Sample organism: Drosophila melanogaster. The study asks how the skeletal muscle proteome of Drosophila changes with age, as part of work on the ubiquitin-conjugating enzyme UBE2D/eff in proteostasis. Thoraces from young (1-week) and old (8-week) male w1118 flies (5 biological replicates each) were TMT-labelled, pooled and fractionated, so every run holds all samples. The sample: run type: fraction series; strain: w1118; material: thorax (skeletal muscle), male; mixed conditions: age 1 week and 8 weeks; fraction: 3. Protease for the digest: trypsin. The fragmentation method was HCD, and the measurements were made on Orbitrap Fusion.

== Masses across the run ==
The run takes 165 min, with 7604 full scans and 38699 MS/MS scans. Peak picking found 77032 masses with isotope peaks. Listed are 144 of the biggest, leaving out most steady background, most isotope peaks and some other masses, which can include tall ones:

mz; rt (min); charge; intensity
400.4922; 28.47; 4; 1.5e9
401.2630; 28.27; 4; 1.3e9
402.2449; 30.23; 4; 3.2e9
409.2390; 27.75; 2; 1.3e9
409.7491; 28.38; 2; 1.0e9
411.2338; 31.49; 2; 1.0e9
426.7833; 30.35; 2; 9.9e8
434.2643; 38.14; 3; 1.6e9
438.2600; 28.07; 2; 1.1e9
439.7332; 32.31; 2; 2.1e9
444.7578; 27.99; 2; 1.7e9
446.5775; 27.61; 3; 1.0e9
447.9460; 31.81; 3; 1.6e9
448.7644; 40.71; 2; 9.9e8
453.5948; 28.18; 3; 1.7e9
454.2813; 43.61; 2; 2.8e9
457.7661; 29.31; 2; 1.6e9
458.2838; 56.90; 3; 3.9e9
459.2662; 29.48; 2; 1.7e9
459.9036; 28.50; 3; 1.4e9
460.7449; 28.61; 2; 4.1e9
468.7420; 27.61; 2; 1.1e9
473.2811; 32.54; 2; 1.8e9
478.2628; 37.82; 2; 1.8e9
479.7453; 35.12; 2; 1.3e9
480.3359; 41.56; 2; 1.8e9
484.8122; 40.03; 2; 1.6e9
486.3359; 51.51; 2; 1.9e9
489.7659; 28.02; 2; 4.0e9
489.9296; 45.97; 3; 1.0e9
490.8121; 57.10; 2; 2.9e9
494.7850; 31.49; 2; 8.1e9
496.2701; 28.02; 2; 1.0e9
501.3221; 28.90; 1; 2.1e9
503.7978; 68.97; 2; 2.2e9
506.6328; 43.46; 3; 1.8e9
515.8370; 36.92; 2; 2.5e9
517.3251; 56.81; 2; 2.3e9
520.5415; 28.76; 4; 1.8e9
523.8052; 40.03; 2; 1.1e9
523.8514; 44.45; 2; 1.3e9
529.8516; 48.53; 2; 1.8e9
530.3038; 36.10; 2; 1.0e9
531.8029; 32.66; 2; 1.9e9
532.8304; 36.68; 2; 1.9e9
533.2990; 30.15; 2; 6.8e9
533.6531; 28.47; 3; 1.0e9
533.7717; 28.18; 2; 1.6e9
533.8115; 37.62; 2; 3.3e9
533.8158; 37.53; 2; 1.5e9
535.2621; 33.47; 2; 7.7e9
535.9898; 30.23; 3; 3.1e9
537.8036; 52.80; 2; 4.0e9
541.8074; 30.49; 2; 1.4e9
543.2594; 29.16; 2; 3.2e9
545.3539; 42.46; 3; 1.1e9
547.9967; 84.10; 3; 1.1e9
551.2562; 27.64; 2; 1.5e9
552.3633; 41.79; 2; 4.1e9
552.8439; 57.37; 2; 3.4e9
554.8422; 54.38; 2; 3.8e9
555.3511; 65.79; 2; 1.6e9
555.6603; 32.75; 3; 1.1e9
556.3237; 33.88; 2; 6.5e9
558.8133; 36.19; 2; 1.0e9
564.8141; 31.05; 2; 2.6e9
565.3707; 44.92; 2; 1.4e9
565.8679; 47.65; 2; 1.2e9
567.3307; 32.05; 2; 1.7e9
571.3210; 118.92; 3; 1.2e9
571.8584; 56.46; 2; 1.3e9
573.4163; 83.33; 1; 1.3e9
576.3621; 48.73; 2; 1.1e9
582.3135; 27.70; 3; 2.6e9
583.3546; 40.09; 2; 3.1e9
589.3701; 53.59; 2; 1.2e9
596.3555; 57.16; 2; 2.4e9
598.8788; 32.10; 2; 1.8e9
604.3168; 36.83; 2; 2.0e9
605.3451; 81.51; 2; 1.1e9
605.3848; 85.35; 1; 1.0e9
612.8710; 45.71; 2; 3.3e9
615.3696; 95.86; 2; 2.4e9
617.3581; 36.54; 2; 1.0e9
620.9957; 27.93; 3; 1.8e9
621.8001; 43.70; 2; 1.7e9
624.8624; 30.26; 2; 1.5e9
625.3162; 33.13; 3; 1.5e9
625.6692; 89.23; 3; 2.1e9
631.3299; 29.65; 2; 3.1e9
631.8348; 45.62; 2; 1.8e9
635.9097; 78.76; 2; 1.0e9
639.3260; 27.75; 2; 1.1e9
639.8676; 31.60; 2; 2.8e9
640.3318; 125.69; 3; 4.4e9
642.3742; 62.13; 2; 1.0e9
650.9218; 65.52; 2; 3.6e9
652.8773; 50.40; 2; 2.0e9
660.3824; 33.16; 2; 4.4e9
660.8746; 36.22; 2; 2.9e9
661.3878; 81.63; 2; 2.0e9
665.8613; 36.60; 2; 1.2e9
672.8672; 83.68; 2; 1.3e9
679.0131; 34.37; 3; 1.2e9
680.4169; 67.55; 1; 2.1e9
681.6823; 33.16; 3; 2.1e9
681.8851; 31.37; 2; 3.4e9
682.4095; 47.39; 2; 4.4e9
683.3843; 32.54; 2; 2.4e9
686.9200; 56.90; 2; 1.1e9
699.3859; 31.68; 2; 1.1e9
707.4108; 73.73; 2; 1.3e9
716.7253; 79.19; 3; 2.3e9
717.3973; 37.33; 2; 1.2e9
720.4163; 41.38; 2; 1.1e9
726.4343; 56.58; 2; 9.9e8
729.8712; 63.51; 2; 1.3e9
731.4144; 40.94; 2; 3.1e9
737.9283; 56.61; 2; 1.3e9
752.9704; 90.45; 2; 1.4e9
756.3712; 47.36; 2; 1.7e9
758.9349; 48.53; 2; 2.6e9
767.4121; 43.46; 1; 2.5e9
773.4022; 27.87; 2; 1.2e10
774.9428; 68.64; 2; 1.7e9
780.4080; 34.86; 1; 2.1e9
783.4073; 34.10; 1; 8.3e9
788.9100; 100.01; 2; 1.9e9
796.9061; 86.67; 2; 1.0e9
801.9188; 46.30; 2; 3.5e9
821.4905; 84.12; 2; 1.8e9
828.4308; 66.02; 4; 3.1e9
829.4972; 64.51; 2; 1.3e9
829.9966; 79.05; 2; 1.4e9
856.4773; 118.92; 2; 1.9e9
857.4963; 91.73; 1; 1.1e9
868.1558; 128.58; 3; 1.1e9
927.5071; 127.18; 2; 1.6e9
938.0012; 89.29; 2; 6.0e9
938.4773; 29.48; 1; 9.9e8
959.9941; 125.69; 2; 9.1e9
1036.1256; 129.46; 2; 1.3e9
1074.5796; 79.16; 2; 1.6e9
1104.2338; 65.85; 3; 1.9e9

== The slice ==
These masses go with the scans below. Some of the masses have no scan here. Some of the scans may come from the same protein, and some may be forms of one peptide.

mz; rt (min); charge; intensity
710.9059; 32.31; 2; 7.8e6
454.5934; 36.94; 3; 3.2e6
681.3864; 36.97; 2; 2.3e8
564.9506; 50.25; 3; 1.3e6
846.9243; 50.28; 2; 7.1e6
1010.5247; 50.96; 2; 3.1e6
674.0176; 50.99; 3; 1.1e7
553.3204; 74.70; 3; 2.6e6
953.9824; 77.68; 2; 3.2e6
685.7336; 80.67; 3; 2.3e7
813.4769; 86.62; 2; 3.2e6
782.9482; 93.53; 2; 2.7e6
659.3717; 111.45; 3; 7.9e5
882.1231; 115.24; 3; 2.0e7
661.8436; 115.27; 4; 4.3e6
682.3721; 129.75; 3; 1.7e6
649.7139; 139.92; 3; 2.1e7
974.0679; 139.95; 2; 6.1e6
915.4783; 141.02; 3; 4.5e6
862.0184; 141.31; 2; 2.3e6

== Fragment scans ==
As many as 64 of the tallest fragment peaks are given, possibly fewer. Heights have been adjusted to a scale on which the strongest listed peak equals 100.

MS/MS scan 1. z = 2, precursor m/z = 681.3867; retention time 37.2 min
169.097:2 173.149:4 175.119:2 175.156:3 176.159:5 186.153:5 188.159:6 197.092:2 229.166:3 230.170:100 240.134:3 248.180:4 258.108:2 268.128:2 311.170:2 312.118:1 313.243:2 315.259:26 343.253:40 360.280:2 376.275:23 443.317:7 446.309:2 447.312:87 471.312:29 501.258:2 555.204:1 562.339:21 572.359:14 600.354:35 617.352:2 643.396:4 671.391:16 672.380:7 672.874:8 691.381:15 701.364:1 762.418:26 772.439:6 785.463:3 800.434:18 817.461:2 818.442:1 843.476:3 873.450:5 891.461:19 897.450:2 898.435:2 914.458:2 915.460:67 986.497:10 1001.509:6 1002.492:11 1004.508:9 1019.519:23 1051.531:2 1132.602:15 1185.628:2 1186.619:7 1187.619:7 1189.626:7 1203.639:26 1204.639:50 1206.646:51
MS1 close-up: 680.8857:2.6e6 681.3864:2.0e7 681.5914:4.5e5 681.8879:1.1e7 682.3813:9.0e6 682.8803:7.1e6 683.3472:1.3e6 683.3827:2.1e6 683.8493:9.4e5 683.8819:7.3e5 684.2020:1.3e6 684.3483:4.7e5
Annotated peaks:
  376.275 y1
  447.312 y2
  562.339 y3
  691.381 y4
  762.418 y5
  891.461 y6
  1019.519 y7
  343.253 b1
  471.312 b2
  600.354 b3
  671.391 b4
  800.434 b5
  915.460 b6
  986.497 b7
  873.450 y6-H2O
  1001.509 y7-H2O
  1002.492 y7-NH3
  501.258 y7-H2O++
  897.450 b6-H2O
  898.435 b6-NH3
  315.259 a1
  443.317 a2
  572.359 a3
  643.396 a4
  772.439 a5
  672.380 precursor-H2O++
  672.874 precursor-NH3++
  258.108 internal-QE
  230.170 cleaved tag
Candidate: (tmt)-LQEAEDAK(tmt) - 99%
From: Muscle-specific protein 300 kDa (Msp300, M9MRD1)

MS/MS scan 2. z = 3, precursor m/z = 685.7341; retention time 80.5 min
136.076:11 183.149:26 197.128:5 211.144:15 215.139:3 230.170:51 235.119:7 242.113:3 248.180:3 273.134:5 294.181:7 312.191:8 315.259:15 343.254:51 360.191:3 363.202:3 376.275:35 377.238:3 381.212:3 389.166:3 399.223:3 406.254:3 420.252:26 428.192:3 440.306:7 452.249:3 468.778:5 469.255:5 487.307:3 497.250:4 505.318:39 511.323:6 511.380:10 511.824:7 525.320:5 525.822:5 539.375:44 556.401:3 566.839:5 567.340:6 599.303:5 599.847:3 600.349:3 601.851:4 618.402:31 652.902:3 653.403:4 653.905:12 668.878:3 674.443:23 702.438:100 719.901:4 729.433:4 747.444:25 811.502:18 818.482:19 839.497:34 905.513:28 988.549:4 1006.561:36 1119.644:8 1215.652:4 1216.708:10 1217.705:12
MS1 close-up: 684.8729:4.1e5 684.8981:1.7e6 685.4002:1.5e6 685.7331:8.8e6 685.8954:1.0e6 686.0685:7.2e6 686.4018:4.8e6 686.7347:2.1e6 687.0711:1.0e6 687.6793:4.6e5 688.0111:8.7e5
Annotated peaks:
  376.275 y1
  505.318 y2
  618.402 y3
  747.444 y4
  818.482 y5
  905.513 y6
  1006.561 y7
  1119.644 y8
  1216.708 y9
  343.254 b1
  440.306 b2
  539.375 b3
  702.438 b4
  839.497 b5
  420.252 b5++
  468.778 b6++
  525.320 b7++
  487.307 y2-H2O
  729.433 y4-H2O
  988.549 y7-H2O
  599.847 y9-H2O++
  566.839 b8-H2O++
  315.259 a1
  511.380 a3
  674.443 a4
  811.502 a5
  183.149 internal-PL-CO
  197.128 internal-PV
  211.144 internal-PL
  215.139 internal-LT
  235.119 internal-HP
  294.181 internal-PLT-H2O
  312.191 internal-PLT
  360.191 internal-PVY
  389.166 internal-TSAE
  399.223 internal-PLTS
  497.250 internal-PVYH
  599.303 internal-PLTSAE
  136.076 imm(Y)
  230.170 cleaved tag
  525.822 b7++ iso1
  567.340 b8-H2O++ iso1
  600.349 y9-H2O++ iso1
  1217.705 y9 iso1
Candidate: (tmt)-LPVYHPLTSAEIEK(tmt) - 99%
From: Muscle-specific protein 300 kDa (Msp300, M9MRD1)

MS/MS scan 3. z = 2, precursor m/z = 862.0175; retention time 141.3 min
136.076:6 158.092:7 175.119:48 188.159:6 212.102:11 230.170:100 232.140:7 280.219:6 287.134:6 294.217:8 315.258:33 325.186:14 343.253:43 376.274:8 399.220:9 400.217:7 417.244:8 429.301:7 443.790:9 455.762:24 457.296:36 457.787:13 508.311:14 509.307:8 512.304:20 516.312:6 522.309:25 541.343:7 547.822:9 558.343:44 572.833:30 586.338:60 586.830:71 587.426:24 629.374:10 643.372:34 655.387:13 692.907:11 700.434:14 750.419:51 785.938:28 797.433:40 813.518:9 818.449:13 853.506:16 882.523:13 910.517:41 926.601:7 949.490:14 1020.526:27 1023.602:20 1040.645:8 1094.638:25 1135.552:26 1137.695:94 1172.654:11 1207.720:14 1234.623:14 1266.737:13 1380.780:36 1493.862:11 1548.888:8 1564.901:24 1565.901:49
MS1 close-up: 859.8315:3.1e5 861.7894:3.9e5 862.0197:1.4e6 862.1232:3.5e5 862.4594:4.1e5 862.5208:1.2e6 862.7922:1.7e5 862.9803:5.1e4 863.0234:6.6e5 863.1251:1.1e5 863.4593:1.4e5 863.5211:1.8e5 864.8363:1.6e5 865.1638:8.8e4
Annotated peaks:
  175.119 y1
  417.244 y3
  516.312 y4
  700.434 y6
  813.518 y7
  926.601 y8
  1040.645 y9
  1137.695 y10
  1266.737 y11
  1380.780 y12
  343.253 b1
  457.296 b2
  586.338 b3
  797.433 b5
  910.517 b6
  1023.602 b7
  1094.638 b8
  1207.720 b9
  158.092 y1-NH3
  287.134 y2-NH3
  400.217 y3-NH3
  315.258 a1
  429.301 a2
  558.343 a3
  882.523 a6
  853.506 precursor-NH3++
  212.102 internal-PN
  325.186 internal-PNL
  509.307 internal-PNLIA
  230.170 cleaved tag
Candidate: (tmt)-LNEPNLIALVLER - 99%
From: LD10780p (Dmel\CG12325, Q5U0X8)

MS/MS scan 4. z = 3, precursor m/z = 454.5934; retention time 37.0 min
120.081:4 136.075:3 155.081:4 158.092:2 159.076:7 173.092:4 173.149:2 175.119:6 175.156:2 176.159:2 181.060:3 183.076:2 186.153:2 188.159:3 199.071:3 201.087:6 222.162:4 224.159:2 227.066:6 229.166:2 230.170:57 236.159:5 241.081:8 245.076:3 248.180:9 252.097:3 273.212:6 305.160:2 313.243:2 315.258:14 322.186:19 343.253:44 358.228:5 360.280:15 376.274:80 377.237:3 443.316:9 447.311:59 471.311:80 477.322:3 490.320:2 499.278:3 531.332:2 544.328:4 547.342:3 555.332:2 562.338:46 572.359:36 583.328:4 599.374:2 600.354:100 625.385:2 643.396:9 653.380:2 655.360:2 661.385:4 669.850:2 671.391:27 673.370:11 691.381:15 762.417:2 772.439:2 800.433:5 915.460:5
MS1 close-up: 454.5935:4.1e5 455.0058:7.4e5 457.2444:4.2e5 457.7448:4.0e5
The same neutral mass as scan 1, at another charge and at about the same time. The peaks in common include that scan's b4, b5, b6, y1, y2, y3, y4 and y5.
Annotated peaks:
  376.274 y1
  447.311 y2
  224.159 y2++
  562.338 y3
  691.381 y4
  762.417 y5
  343.253 b1
  471.311 b2
  600.354 b3
  671.391 b4
  800.433 b5
  915.460 b6
  544.328 y3-H2O
  673.370 y4-H2O
  583.328 b3-NH3
  653.380 b4-H2O
  315.258 a1
  443.316 a2
  572.359 a3
  643.396 a4
  772.439 a5
  173.092 internal-EA-CO
  183.076 internal-EA-H2O
  201.087 internal-EA
  227.066 internal-ED-H2O
  245.076 internal-ED
  230.170 cleaved tag
Candidate: (tmt)-LQEAEDAK(tmt) - 99%
From: Muscle-specific protein 300 kDa (Msp300, M9MRD1)

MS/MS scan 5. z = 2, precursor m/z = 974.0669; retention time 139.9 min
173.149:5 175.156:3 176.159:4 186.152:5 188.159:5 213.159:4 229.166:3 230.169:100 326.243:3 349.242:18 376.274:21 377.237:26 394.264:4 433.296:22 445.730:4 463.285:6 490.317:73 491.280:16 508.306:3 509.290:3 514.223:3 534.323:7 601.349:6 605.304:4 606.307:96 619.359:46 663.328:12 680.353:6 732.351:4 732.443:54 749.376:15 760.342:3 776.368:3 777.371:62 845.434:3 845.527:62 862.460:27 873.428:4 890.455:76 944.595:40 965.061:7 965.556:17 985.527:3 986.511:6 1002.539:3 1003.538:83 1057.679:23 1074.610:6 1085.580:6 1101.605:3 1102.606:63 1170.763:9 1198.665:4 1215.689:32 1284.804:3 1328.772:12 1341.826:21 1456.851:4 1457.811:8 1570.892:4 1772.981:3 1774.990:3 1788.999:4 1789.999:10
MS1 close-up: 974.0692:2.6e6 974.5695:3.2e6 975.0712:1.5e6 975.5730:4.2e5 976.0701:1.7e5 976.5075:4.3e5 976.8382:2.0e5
Annotated peaks:
  376.274 y1
  433.296 y2
  490.317 y3
  619.359 y4
  732.443 y5
  845.527 y6
  944.595 y7
  1057.679 y8
  1170.763 y9
  1284.804 y10
  1341.826 y11
  1456.851 y12
  1570.892 y13
  377.237 b1
  491.280 b2
  606.307 b3
  663.328 b4
  777.371 b5
  890.455 b6
  1003.538 b7
  1102.606 b8
  1215.689 b9
  1328.772 b10
  1457.811 b11
  601.349 y4-H2O
  760.342 b5-NH3
  873.428 b6-NH3
  985.527 b7-H2O
  986.511 b7-NH3
  1085.580 b8-NH3
  1198.665 b9-NH3
  349.242 a1
  463.285 a2
  749.376 a5
  862.460 a6
  1074.610 a8
  965.061 precursor-H2O++
  965.556 precursor-NH3++
  213.159 internal-LV
  326.243 internal-LLV
  230.169 cleaved tag
Candidate: (tmt)-FNDGNLLVLLEGGK(tmt) - 99%
From: Xaa-Pro dipeptidase (Dip-C, Q9VG79)

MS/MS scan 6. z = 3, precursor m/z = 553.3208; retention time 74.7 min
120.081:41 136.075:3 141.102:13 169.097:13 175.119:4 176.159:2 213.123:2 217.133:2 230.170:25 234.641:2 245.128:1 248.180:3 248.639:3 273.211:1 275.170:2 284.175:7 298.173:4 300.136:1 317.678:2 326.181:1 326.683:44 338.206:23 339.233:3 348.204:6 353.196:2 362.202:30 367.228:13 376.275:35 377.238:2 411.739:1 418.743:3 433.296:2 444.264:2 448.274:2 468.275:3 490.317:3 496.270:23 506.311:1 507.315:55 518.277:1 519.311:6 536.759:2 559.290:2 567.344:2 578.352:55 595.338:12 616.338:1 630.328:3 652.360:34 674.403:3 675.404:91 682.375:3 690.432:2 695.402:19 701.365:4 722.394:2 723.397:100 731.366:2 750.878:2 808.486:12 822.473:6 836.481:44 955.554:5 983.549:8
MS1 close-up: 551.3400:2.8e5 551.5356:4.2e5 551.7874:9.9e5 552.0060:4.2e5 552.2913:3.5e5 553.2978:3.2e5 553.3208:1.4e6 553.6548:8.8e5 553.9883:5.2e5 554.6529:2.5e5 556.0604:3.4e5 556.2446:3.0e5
Annotated peaks:
  376.275 y1
  507.315 y2
  578.352 y3
  675.404 y4
  338.206 y4++
  822.473 y5
  411.739 y5++
  367.228 b1
  496.270 b2
  248.639 b2++
  595.338 b3
  298.173 b3++
  652.360 b4
  326.683 b4++
  723.397 b5
  362.202 b5++
  836.481 b6
  418.743 b6++
  983.549 b7
  317.678 b4-H2O++
  353.196 b5-H2O++
  339.233 a1
  567.344 a3
  695.402 a5
  808.486 a6
  955.554 a7
  141.102 internal-PA-CO
  169.097 internal-PA
  217.133 internal-FP-CO
  245.128 internal-FP
  300.136 internal-PAM
  120.081 imm(F)
  230.170 cleaved tag
Candidate: (tmt)-HEVGALFPAMK(tmt) - 99%
From: Inositol polyphosphate 1-phosphatase (Ipp, O76455)

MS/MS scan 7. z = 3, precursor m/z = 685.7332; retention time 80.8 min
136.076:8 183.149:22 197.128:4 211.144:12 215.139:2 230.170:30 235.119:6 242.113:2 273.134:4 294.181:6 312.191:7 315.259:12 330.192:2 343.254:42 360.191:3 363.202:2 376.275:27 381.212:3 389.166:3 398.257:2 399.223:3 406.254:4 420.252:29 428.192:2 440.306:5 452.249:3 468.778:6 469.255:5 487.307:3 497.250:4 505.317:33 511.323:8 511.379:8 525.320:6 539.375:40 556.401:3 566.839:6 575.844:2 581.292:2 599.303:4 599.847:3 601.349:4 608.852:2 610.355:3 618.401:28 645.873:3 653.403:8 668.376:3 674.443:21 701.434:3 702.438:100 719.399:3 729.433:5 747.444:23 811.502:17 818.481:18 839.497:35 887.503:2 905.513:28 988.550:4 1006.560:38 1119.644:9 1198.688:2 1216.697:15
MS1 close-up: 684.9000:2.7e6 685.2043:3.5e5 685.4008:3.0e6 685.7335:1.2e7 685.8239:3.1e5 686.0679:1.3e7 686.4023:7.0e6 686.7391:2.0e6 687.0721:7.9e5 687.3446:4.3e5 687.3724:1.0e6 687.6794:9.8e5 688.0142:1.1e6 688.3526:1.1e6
Same precursor as scan 2 and at about the same time. The peaks in common include that scan's y2, y3, y4, y5, y6, y7, y8 and y9.
Annotated peaks:
  376.275 y1
  505.317 y2
  618.401 y3
  747.444 y4
  818.481 y5
  905.513 y6
  1006.560 y7
  1119.644 y8
  1216.697 y9
  608.852 y9++
  343.254 b1
  440.306 b2
  539.375 b3
  702.438 b4
  839.497 b5
  420.252 b5++
  468.778 b6++
  525.320 b7++
  575.844 b8++
  719.399 b11++
  487.307 y2-H2O
  729.433 y4-H2O
  887.503 y6-H2O
  988.550 y7-H2O
  1198.688 y9-H2O
  599.847 y9-H2O++
  668.376 y10-H2O++
  566.839 b8-H2O++
  610.355 b9-H2O++
  645.873 b10-H2O++
  315.259 a1
  511.379 a3
  674.443 a4
  811.502 a5
  183.149 internal-PL-CO
  197.128 internal-PV
  211.144 internal-PL
  215.139 internal-LT
  235.119 internal-HP
  294.181 internal-PLT-H2O
  312.191 internal-PLT
  360.191 internal-PVY
  389.166 internal-TSAE
  399.223 internal-PLTS
  497.250 internal-PVYH
  599.303 internal-PLTSAE
  136.076 imm(Y)
  230.170 cleaved tag
Candidate: (tmt)-LPVYHPLTSAEIEK(tmt) - 99%
From: Muscle-specific protein 300 kDa (Msp300, M9MRD1)

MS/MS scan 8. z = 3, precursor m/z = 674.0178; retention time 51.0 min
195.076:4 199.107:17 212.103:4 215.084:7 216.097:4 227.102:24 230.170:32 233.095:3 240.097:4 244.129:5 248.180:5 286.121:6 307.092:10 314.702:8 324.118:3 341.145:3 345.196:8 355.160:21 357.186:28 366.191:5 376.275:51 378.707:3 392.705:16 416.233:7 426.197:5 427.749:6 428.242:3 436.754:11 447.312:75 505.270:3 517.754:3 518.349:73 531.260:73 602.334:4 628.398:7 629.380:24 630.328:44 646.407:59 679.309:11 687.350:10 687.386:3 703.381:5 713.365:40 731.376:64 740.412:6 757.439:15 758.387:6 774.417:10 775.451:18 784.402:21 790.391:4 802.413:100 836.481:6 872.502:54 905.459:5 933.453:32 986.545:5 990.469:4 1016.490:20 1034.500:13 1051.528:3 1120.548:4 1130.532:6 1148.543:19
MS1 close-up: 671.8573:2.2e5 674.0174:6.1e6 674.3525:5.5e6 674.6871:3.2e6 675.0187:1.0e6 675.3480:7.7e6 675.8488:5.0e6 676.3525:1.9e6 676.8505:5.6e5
Annotated peaks:
  376.275 y1
  447.312 y2
  518.349 y3
  646.407 y4
  775.451 y5
  872.502 y6
  436.754 y6++
  986.545 y7
  345.196 b1
  416.233 b2
  531.260 b3
  630.328 b4
  731.376 b5
  802.413 b6
  933.453 b7
  1034.500 b8
  1148.543 b9
  628.398 y4-H2O
  629.380 y4-NH3
  757.439 y5-H2O
  427.749 y6-H2O++
  428.242 y6-NH3++
  687.350 y11-NH3++
  713.365 b5-H2O
  784.402 b6-H2O
  1016.490 b8-H2O
  1130.532 b9-H2O
  602.334 a4
  703.381 a5
  774.417 a6
  905.459 a7
  1120.548 a9
  199.107 internal-PE-CO
  212.103 internal-NP
  215.084 internal-MT-H2O
  216.097 internal-TN
  227.102 internal-PE
  233.095 internal-MT
  341.145 internal-NPE
  355.160 internal-PEQ
  426.197 internal-PEQA
  230.170 cleaved tag
Candidate: (tmt)-DADVTAMTNPEQAAK(tmt) - 99%
From: Muscle-specific protein 300 kDa (Msp300, M9MRD1)

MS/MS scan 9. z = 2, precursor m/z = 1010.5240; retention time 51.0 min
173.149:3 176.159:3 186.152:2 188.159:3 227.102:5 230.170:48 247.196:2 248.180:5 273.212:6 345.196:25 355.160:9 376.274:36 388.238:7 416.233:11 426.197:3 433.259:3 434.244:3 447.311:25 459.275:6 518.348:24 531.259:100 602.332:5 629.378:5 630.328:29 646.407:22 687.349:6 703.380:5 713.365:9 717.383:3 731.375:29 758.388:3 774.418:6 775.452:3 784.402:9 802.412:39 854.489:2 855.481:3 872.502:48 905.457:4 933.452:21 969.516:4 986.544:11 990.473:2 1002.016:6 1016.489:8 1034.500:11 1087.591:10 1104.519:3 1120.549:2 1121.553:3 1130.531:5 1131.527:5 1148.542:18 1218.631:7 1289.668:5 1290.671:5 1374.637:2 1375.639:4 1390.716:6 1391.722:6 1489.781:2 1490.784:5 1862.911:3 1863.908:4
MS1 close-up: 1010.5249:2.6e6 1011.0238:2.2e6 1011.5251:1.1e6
Same neutral mass as scan 8, at another charge and at about the same time. The peaks in common include scan 8's b9, y1, y2, y3, y4, y5, y6 and y7.
Annotated peaks:
  376.274 y1
  447.311 y2
  518.348 y3
  646.407 y4
  775.452 y5
  872.502 y6
  986.544 y7
  1087.591 y8
  1218.631 y9
  1289.668 y10
  1390.716 y11
  1489.781 y12
  345.196 b1
  416.233 b2
  531.259 b3
  630.328 b4
  731.375 b5
  802.412 b6
  933.452 b7
  1034.500 b8
  1148.542 b9
  1374.637 b11
  629.378 y4-NH3
  854.489 y6-H2O
  855.481 y6-NH3
  969.516 y7-NH3
  687.349 y11-NH3++
  713.365 b5-H2O
  784.402 b6-H2O
  1016.489 b8-H2O
  1130.531 b9-H2O
  388.238 a2
  602.332 a4
  703.380 a5
  774.418 a6
  905.457 a7
  1120.549 a9
  1002.016 precursor-NH3++
  227.102 internal-PE
  355.160 internal-PEQ
  426.197 internal-PEQA
  230.170 cleaved tag
  1121.553 a9 iso1
  1131.527 b9-H2O iso1
  1290.671 y10 iso1
  1391.722 y11 iso1
Candidate: (tmt)-DADVTAMTNPEQAAK(tmt) - 99%
From: Muscle-specific protein 300 kDa (Msp300, M9MRD1)

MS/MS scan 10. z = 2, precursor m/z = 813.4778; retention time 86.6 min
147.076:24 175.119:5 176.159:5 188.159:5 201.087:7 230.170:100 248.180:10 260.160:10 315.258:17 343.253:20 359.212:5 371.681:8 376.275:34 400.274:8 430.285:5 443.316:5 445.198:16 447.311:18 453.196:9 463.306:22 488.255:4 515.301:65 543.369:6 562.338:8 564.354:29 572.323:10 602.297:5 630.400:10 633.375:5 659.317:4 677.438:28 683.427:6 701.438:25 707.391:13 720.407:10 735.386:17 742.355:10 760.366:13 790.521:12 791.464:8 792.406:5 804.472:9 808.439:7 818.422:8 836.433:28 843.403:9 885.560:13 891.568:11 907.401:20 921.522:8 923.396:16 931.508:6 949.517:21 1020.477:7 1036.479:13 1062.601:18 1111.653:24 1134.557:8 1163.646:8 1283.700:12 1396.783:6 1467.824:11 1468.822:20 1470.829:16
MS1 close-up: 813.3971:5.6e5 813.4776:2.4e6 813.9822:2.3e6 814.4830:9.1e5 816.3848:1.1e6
Annotated peaks:
  376.275 y1
  463.306 y2
  564.354 y3
  677.438 y4
  790.521 y5
  891.568 y6
  1111.653 y8
  1283.700 y10
  343.253 b1
  400.274 b2
  515.301 b3
  572.323 b4
  735.386 b5
  836.433 b6
  949.517 b7
  1062.601 b8
  1163.646 b9
  818.422 b6-H2O
  931.508 b7-H2O
  315.258 a1
  707.391 a5
  808.439 a6
  921.522 a7
  804.472 precursor-H2O++
  230.170 cleaved tag
Candidate: (tmt)-LGDGYTILTSK(tmt) - 99%
From: WD repeat-containing protein 20 homolog (Wdr20, Q9VBC4)

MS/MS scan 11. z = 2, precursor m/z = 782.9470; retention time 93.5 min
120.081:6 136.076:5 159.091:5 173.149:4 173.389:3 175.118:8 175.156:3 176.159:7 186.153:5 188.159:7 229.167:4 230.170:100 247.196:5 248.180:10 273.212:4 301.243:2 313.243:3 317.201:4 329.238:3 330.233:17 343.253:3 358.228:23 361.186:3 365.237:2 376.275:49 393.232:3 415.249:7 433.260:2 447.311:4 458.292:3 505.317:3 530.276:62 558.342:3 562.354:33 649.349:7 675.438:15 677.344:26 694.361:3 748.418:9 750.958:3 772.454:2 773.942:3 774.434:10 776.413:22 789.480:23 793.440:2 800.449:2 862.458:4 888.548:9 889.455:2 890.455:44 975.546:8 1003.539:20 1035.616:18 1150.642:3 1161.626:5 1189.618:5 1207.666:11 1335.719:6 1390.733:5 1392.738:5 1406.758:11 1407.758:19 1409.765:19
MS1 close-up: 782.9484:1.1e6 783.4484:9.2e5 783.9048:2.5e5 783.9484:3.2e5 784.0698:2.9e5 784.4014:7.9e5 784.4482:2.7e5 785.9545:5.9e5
Annotated peaks:
  376.275 y1
  562.354 y2
  675.438 y3
  789.480 y4
  888.548 y5
  1035.616 y6
  1150.642 y7
  1207.666 y8
  358.228 b1
  415.249 b2
  530.276 b3
  677.344 b4
  776.413 b5
  890.455 b6
  1003.539 b7
  1189.618 b8
  772.454 y4-NH3
  330.233 a1
  649.349 a4
  748.418 a5
  862.458 a6
  975.546 a7
  1161.626 a8
  773.942 precursor-H2O++
  774.434 precursor-NH3++
  361.186 internal-FVN
  120.081 imm(F)
  159.091 imm(W)
  230.170 cleaved tag
Candidate: (tmt)-QGDFVNLWK(tmt) - 99%
From: Dimethyladenosine transferase 2, mitochondrial (mtTFB2, Q9VH38)

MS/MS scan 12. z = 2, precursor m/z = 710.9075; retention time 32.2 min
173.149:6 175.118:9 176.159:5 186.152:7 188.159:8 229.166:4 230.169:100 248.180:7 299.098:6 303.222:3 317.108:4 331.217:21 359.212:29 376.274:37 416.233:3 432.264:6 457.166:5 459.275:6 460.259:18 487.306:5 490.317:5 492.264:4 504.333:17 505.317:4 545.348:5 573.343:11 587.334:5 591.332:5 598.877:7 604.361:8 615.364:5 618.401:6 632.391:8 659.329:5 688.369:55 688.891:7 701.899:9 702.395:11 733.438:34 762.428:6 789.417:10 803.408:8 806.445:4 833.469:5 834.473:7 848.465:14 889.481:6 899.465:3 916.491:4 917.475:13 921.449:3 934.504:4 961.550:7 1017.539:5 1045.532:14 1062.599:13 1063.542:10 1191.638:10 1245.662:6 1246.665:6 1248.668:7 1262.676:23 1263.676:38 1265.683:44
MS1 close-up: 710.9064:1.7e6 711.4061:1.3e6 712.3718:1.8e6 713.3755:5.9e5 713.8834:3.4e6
Annotated peaks:
  376.274 y1
  505.317 y2
  618.401 y3
  834.473 y5
  331.217 b1
  459.275 b2
  587.334 b3
  803.408 b5
  916.491 b6
  1045.532 b7
  487.306 y2-H2O
  899.465 b6-NH3
  303.222 a1
  1017.539 a7
  701.899 precursor-H2O++
  702.395 precursor-NH3++
  230.169 cleaved tag
Candidate: (tmt)-TQQSELEK(tmt) - 99%
From: Muscle-specific protein 300 kDa (Msp300, M9MRD1)

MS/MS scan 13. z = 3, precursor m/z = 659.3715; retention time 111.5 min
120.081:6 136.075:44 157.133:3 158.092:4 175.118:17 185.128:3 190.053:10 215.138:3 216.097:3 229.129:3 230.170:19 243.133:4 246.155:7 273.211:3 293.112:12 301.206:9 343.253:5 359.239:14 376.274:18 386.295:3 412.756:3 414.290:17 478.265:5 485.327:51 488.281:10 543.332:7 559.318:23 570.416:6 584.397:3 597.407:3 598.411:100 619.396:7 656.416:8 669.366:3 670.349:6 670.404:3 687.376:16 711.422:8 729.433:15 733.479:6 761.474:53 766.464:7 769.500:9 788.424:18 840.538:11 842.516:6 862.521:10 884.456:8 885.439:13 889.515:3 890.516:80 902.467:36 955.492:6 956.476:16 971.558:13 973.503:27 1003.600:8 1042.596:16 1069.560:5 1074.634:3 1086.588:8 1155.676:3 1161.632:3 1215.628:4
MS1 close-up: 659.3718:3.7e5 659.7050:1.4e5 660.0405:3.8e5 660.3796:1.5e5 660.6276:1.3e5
Annotated peaks:
  175.118 y1
  246.155 y2
  359.239 y3
  488.281 y4
  559.318 y5
  687.376 y6
  788.424 y7
  902.467 y8
  973.503 y9
  1086.588 y10
  1215.628 y11
  301.206 b1
  414.290 b2
  485.327 b3
  598.411 b4
  761.474 b5
  890.516 b6
  1003.600 b7
  1074.634 b8
  158.092 y1-NH3
  229.129 y2-NH3
  669.366 y6-H2O
  670.349 y6-NH3
  884.456 y8-H2O
  885.439 y8-NH3
  955.492 y9-H2O
  956.476 y9-NH3
  1069.560 y10-NH3
  273.211 a1
  386.295 a2
  570.416 a4
  733.479 a5
  862.521 a6
  157.133 internal-IA-CO
  185.128 internal-IA
  215.138 internal-EL-CO
  216.097 internal-NT
  243.133 internal-EL
  293.112 internal-YE
  136.075 imm(Y)
  230.170 cleaved tag
Candidate: (tmt)-AIALYELANTQAELAR - 99%
From: SET and MYND domain containing, arthropod-specific, member 6 (SmydA-6, A1ZAP0)

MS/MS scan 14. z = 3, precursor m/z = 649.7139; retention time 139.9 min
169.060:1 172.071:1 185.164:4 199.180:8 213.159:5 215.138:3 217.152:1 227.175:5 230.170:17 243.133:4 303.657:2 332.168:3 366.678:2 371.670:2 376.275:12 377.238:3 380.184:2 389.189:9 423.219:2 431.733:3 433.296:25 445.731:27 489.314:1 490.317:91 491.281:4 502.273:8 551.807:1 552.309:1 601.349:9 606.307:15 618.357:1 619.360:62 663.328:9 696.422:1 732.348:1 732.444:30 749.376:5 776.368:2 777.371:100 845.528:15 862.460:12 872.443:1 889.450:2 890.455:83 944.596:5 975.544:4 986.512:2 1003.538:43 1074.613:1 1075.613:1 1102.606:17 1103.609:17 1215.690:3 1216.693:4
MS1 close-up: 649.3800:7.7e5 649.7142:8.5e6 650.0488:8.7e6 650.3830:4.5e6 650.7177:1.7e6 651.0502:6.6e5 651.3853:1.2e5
Same neutral mass as scan 5, at another charge and at about the same time. Shared peaks include that scan's b9, y1, y2, y3, y4, y5, y6 and y7.
Annotated peaks:
  376.275 y1
  433.296 y2
  217.152 y2++
  490.317 y3
  619.360 y4
  732.444 y5
  845.528 y6
  944.596 y7
  377.238 b1
  491.281 b2
  606.307 b3
  663.328 b4
  777.371 b5
  890.455 b6
  1003.538 b7
  1102.606 b8
  1215.690 b9
  601.349 y4-H2O
  872.443 b6-H2O
  986.512 b7-NH3
  749.376 a5
  862.460 a6
  975.544 a7
  1074.613 a8
  172.071 internal-GN
  185.164 internal-LV-CO
  199.180 internal-LL-CO
  213.159 internal-LV
  215.138 internal-LE-CO
  227.175 internal-LL
  243.133 internal-LE
  230.170 cleaved tag
  1075.613 a8 iso1
  1103.609 b8 iso1
  1216.693 b9 iso1
Candidate: (tmt)-FNDGNLLVLLEGGK(tmt) - 99%
From: Xaa-Pro dipeptidase (Dip-C, Q9VG79)

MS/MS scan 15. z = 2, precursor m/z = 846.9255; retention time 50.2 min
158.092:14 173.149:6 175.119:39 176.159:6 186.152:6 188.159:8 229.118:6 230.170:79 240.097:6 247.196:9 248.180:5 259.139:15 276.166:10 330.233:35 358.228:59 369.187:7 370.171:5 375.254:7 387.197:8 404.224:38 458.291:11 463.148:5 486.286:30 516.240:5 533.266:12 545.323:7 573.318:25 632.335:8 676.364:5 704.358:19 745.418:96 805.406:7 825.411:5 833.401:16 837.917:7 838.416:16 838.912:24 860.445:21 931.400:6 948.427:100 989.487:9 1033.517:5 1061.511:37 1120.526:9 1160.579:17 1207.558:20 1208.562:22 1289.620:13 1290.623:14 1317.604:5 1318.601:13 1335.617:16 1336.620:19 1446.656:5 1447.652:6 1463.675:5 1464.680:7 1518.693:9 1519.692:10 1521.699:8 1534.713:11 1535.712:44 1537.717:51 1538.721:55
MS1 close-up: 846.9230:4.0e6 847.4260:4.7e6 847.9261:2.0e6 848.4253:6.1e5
Annotated peaks:
  175.119 y1
  276.166 y2
  404.224 y3
  533.266 y4
  632.335 y5
  745.418 y6
  860.445 y7
  989.487 y8
  1120.526 y9
  1207.558 y10
  1335.617 y11
  358.228 b1
  486.286 b2
  573.318 b3
  704.358 b4
  833.401 b5
  948.427 b6
  1061.511 b7
  1160.579 b8
  1289.620 b9
  158.092 y1-NH3
  259.139 y2-NH3
  387.197 y3-NH3
  516.240 y4-NH3
  1317.604 y11-H2O
  1318.601 y11-NH3
  931.400 b6-NH3
  330.233 a1
  458.291 a2
  545.323 a3
  676.364 a4
  805.406 a5
  1033.517 a7
  837.917 precursor-H2O++
  838.416 precursor-NH3++
  229.118 internal-DL
  463.148 internal-SMED
  230.170 cleaved tag
  838.912 precursor-NH3++ iso1
  1208.562 y10 iso1
  1290.623 b9 iso1
  1336.620 y11 iso1
Candidate: (tmt)-QQSMEDLVEQTR - 99%
From: Muscle-specific protein 300 kDa (Msp300, M9MRD1)

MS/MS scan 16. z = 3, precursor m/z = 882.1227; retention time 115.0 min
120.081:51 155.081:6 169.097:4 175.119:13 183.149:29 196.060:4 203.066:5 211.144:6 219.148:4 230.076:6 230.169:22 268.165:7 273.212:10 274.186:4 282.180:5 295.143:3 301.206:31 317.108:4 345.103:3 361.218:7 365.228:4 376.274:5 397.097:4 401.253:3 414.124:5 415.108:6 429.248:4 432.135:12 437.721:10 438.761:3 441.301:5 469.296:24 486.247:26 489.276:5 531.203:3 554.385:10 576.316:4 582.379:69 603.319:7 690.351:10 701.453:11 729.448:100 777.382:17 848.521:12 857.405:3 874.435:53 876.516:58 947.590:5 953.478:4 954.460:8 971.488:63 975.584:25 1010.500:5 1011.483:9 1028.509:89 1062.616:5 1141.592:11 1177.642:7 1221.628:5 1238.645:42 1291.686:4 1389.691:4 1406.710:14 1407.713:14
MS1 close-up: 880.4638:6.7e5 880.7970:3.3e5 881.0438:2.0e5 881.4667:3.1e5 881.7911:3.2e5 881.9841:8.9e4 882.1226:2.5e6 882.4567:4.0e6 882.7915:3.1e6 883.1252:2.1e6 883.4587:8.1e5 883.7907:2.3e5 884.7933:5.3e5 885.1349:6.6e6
Annotated peaks:
  175.119 y1
  274.186 y2
  361.218 y3
  489.276 y4
  603.319 y5
  690.351 y6
  777.382 y7
  874.435 y8
  437.721 y8++
  971.488 y9
  486.247 y9++
  1028.509 y10
  1141.592 y11
  1238.645 y12
  301.206 b1
  469.296 b3
  582.379 b4
  729.448 b5
  876.516 b6
  975.584 b7
  1062.616 b8
  1177.642 b9
  1291.686 b10
  1406.710 b11
  857.405 y8-NH3
  953.478 y9-H2O
  954.460 y9-NH3
  1010.500 y10-H2O
  1011.483 y10-NH3
  1221.628 y12-NH3
  1389.691 b11-NH3
  273.212 a1
  441.301 a3
  554.385 a4
  701.453 a5
  848.521 a6
  947.590 a7
  155.081 internal-GP
  169.097 internal-PA
  183.149 internal-PI-CO
  203.066 internal-SD
  211.144 internal-PI
  230.076 internal-DN
  268.165 internal-PIG
  282.180 internal-PAL
  295.143 internal-FF
  317.108 internal-SDN
  345.103 internal-DND
  429.248 internal-PALF
  432.135 internal-SDND
  576.316 internal-PALFF
  120.081 imm(F)
  230.169 cleaved tag
  1407.713 b11 iso1
Candidate: (tmt)-APALFFVSDNDPIGPPSSNQSVR - 99%
From: LD15586p (l(2)k09913, Q7K274)

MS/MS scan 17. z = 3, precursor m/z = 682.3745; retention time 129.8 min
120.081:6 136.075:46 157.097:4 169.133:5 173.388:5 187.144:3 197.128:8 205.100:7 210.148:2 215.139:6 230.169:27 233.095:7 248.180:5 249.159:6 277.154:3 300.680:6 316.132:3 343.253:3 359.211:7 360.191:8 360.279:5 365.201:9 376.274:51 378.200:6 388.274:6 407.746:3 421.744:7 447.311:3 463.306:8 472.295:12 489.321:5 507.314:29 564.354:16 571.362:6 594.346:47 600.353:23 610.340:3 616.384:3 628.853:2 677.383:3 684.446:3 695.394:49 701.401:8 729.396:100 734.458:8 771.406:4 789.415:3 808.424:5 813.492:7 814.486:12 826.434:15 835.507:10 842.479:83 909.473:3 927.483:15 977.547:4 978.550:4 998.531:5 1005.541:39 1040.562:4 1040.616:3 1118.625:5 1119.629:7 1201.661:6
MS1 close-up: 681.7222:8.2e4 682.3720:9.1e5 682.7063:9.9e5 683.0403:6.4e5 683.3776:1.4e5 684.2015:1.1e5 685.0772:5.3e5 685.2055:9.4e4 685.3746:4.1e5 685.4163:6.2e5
Annotated peaks:
  376.274 y1
  507.314 y2
  594.346 y3
  695.394 y4
  826.434 y5
  927.483 y6
  1040.562 y7
  359.211 b1
  472.295 b2
  600.353 b3
  729.396 b4
  842.479 b5
  1005.541 b6
  1118.625 b7
  677.383 y4-H2O
  808.424 y5-H2O
  909.473 y6-H2O
  1201.661 b8-H2O
  701.401 a4
  814.486 a5
  977.547 a6
  187.144 internal-LT-CO
  197.128 internal-LT-H2O
  205.100 internal-TM-CO
  215.139 internal-LT
  233.095 internal-TM
  249.159 internal-IY-CO
  277.154 internal-IY
  360.191 internal-YLT-H2O
  378.200 internal-YLT
  136.075 imm(Y)
  230.169 cleaved tag
  978.550 a6 iso1
  1119.629 b7 iso1
Candidate: (tmt)-ELQEIYLTMTSMK(tmt) - 99%
From: Muscle-specific protein 300 kDa (Msp300, M9MRD1)

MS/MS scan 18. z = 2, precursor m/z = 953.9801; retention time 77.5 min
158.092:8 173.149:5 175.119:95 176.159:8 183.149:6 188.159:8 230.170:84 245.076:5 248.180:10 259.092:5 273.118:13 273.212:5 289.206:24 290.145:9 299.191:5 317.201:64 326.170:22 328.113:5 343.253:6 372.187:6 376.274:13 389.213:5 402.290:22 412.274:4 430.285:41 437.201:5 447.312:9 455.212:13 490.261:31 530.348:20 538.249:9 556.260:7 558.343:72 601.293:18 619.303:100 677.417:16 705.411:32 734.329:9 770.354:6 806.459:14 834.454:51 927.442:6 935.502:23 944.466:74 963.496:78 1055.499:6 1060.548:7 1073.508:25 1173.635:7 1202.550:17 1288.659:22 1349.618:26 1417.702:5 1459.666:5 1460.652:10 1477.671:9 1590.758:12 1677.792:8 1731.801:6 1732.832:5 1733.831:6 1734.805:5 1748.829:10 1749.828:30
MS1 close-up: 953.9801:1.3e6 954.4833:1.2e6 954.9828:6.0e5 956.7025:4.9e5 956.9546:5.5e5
Annotated peaks:
  175.119 y1
  290.145 y2
  389.213 y3
  490.261 y4
  619.303 y5
  734.329 y6
  944.466 y8
  1073.508 y9
  1202.550 y10
  1349.618 y11
  1477.671 y12
  1590.758 y13
  317.201 b1
  430.285 b2
  558.343 b3
  705.411 b4
  834.454 b5
  963.496 b6
  1060.548 b7
  1173.635 b8
  1288.659 b9
  1417.702 b10
  1732.832 b13
  158.092 y1-NH3
  273.118 y2-NH3
  372.187 y3-NH3
  601.293 y5-H2O
  927.442 y8-NH3
  1055.499 y9-H2O
  1459.666 y12-H2O
  1460.652 y12-NH3
  412.274 b2-H2O
  289.206 a1
  402.290 a2
  530.348 a3
  677.417 a4
  806.459 a5
  935.502 a6
  245.076 internal-DE
  259.092 internal-EE
  326.170 internal-PLD
  455.212 internal-EPLD
  556.260 internal-PLDET
  230.170 cleaved tag
  1733.831 b13 iso1
Candidate: (tmt)-SLQFEEPLDETVDR - 99%
From: Molybdenum cofactor sulfurase (mal, Q9VRA2)

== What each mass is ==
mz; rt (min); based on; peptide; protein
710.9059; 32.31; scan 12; (tmt)-TQQSELEK(tmt); Msp300
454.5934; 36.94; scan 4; (tmt)-LQEAEDAK(tmt); Msp300
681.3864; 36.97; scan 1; (tmt)-LQEAEDAK(tmt); Msp300
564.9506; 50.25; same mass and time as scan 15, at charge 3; (tmt)-QQSMEDLVEQTR; Msp300
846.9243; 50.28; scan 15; (tmt)-QQSMEDLVEQTR; Msp300
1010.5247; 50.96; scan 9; (tmt)-DADVTAMTNPEQAAK(tmt); Msp300
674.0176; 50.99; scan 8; (tmt)-DADVTAMTNPEQAAK(tmt); Msp300
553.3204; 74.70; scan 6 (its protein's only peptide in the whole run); (tmt)-HEVGALFPAMK(tmt); Ipp (rests on one peptide)
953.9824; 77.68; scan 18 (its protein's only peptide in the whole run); (tmt)-SLQFEEPLDETVDR; mal (rests on one peptide)
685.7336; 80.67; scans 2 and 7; (tmt)-LPVYHPLTSAEIEK(tmt); Msp300
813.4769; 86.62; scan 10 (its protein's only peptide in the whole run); (tmt)-LGDGYTILTSK(tmt); Wdr20 (rests on one peptide)
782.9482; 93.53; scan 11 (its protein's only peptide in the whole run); (tmt)-QGDFVNLWK(tmt); mtTFB2 (rests on one peptide)
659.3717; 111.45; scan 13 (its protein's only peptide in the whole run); (tmt)-AIALYELANTQAELAR; SmydA-6 (rests on one peptide)
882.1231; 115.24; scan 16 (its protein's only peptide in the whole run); (tmt)-APALFFVSDNDPIGPPSSNQSVR; LD15586p (Q7K274) (rests on one peptide)
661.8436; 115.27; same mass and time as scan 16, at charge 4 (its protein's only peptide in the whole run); (tmt)-APALFFVSDNDPIGPPSSNQSVR; LD15586p (Q7K274) (rests on one peptide)
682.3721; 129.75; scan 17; (tmt)-ELQEIYLTMTSMK(tmt); Msp300
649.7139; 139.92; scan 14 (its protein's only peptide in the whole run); (tmt)-FNDGNLLVLLEGGK(tmt); Dip-C (rests on one peptide)
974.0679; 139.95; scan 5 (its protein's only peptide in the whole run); (tmt)-FNDGNLLVLLEGGK(tmt); Dip-C (rests on one peptide)
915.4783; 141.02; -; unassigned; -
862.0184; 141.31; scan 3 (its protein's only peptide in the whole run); (tmt)-LNEPNLIALVLER; LD10780p (Q5U0X8) (rests on one peptide)

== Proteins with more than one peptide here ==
- Scans 1, 2, 4, 7, 8, 9, 12, 15 and 17: 6 peptides of Muscle-specific protein 300 kDa (Msp300, M9MRD1). These scans cover residues 7058-7071, 7655-7662, 8171-8178, 8506-8517, 10572-10584 and 11422-11436 of its 12345 residues.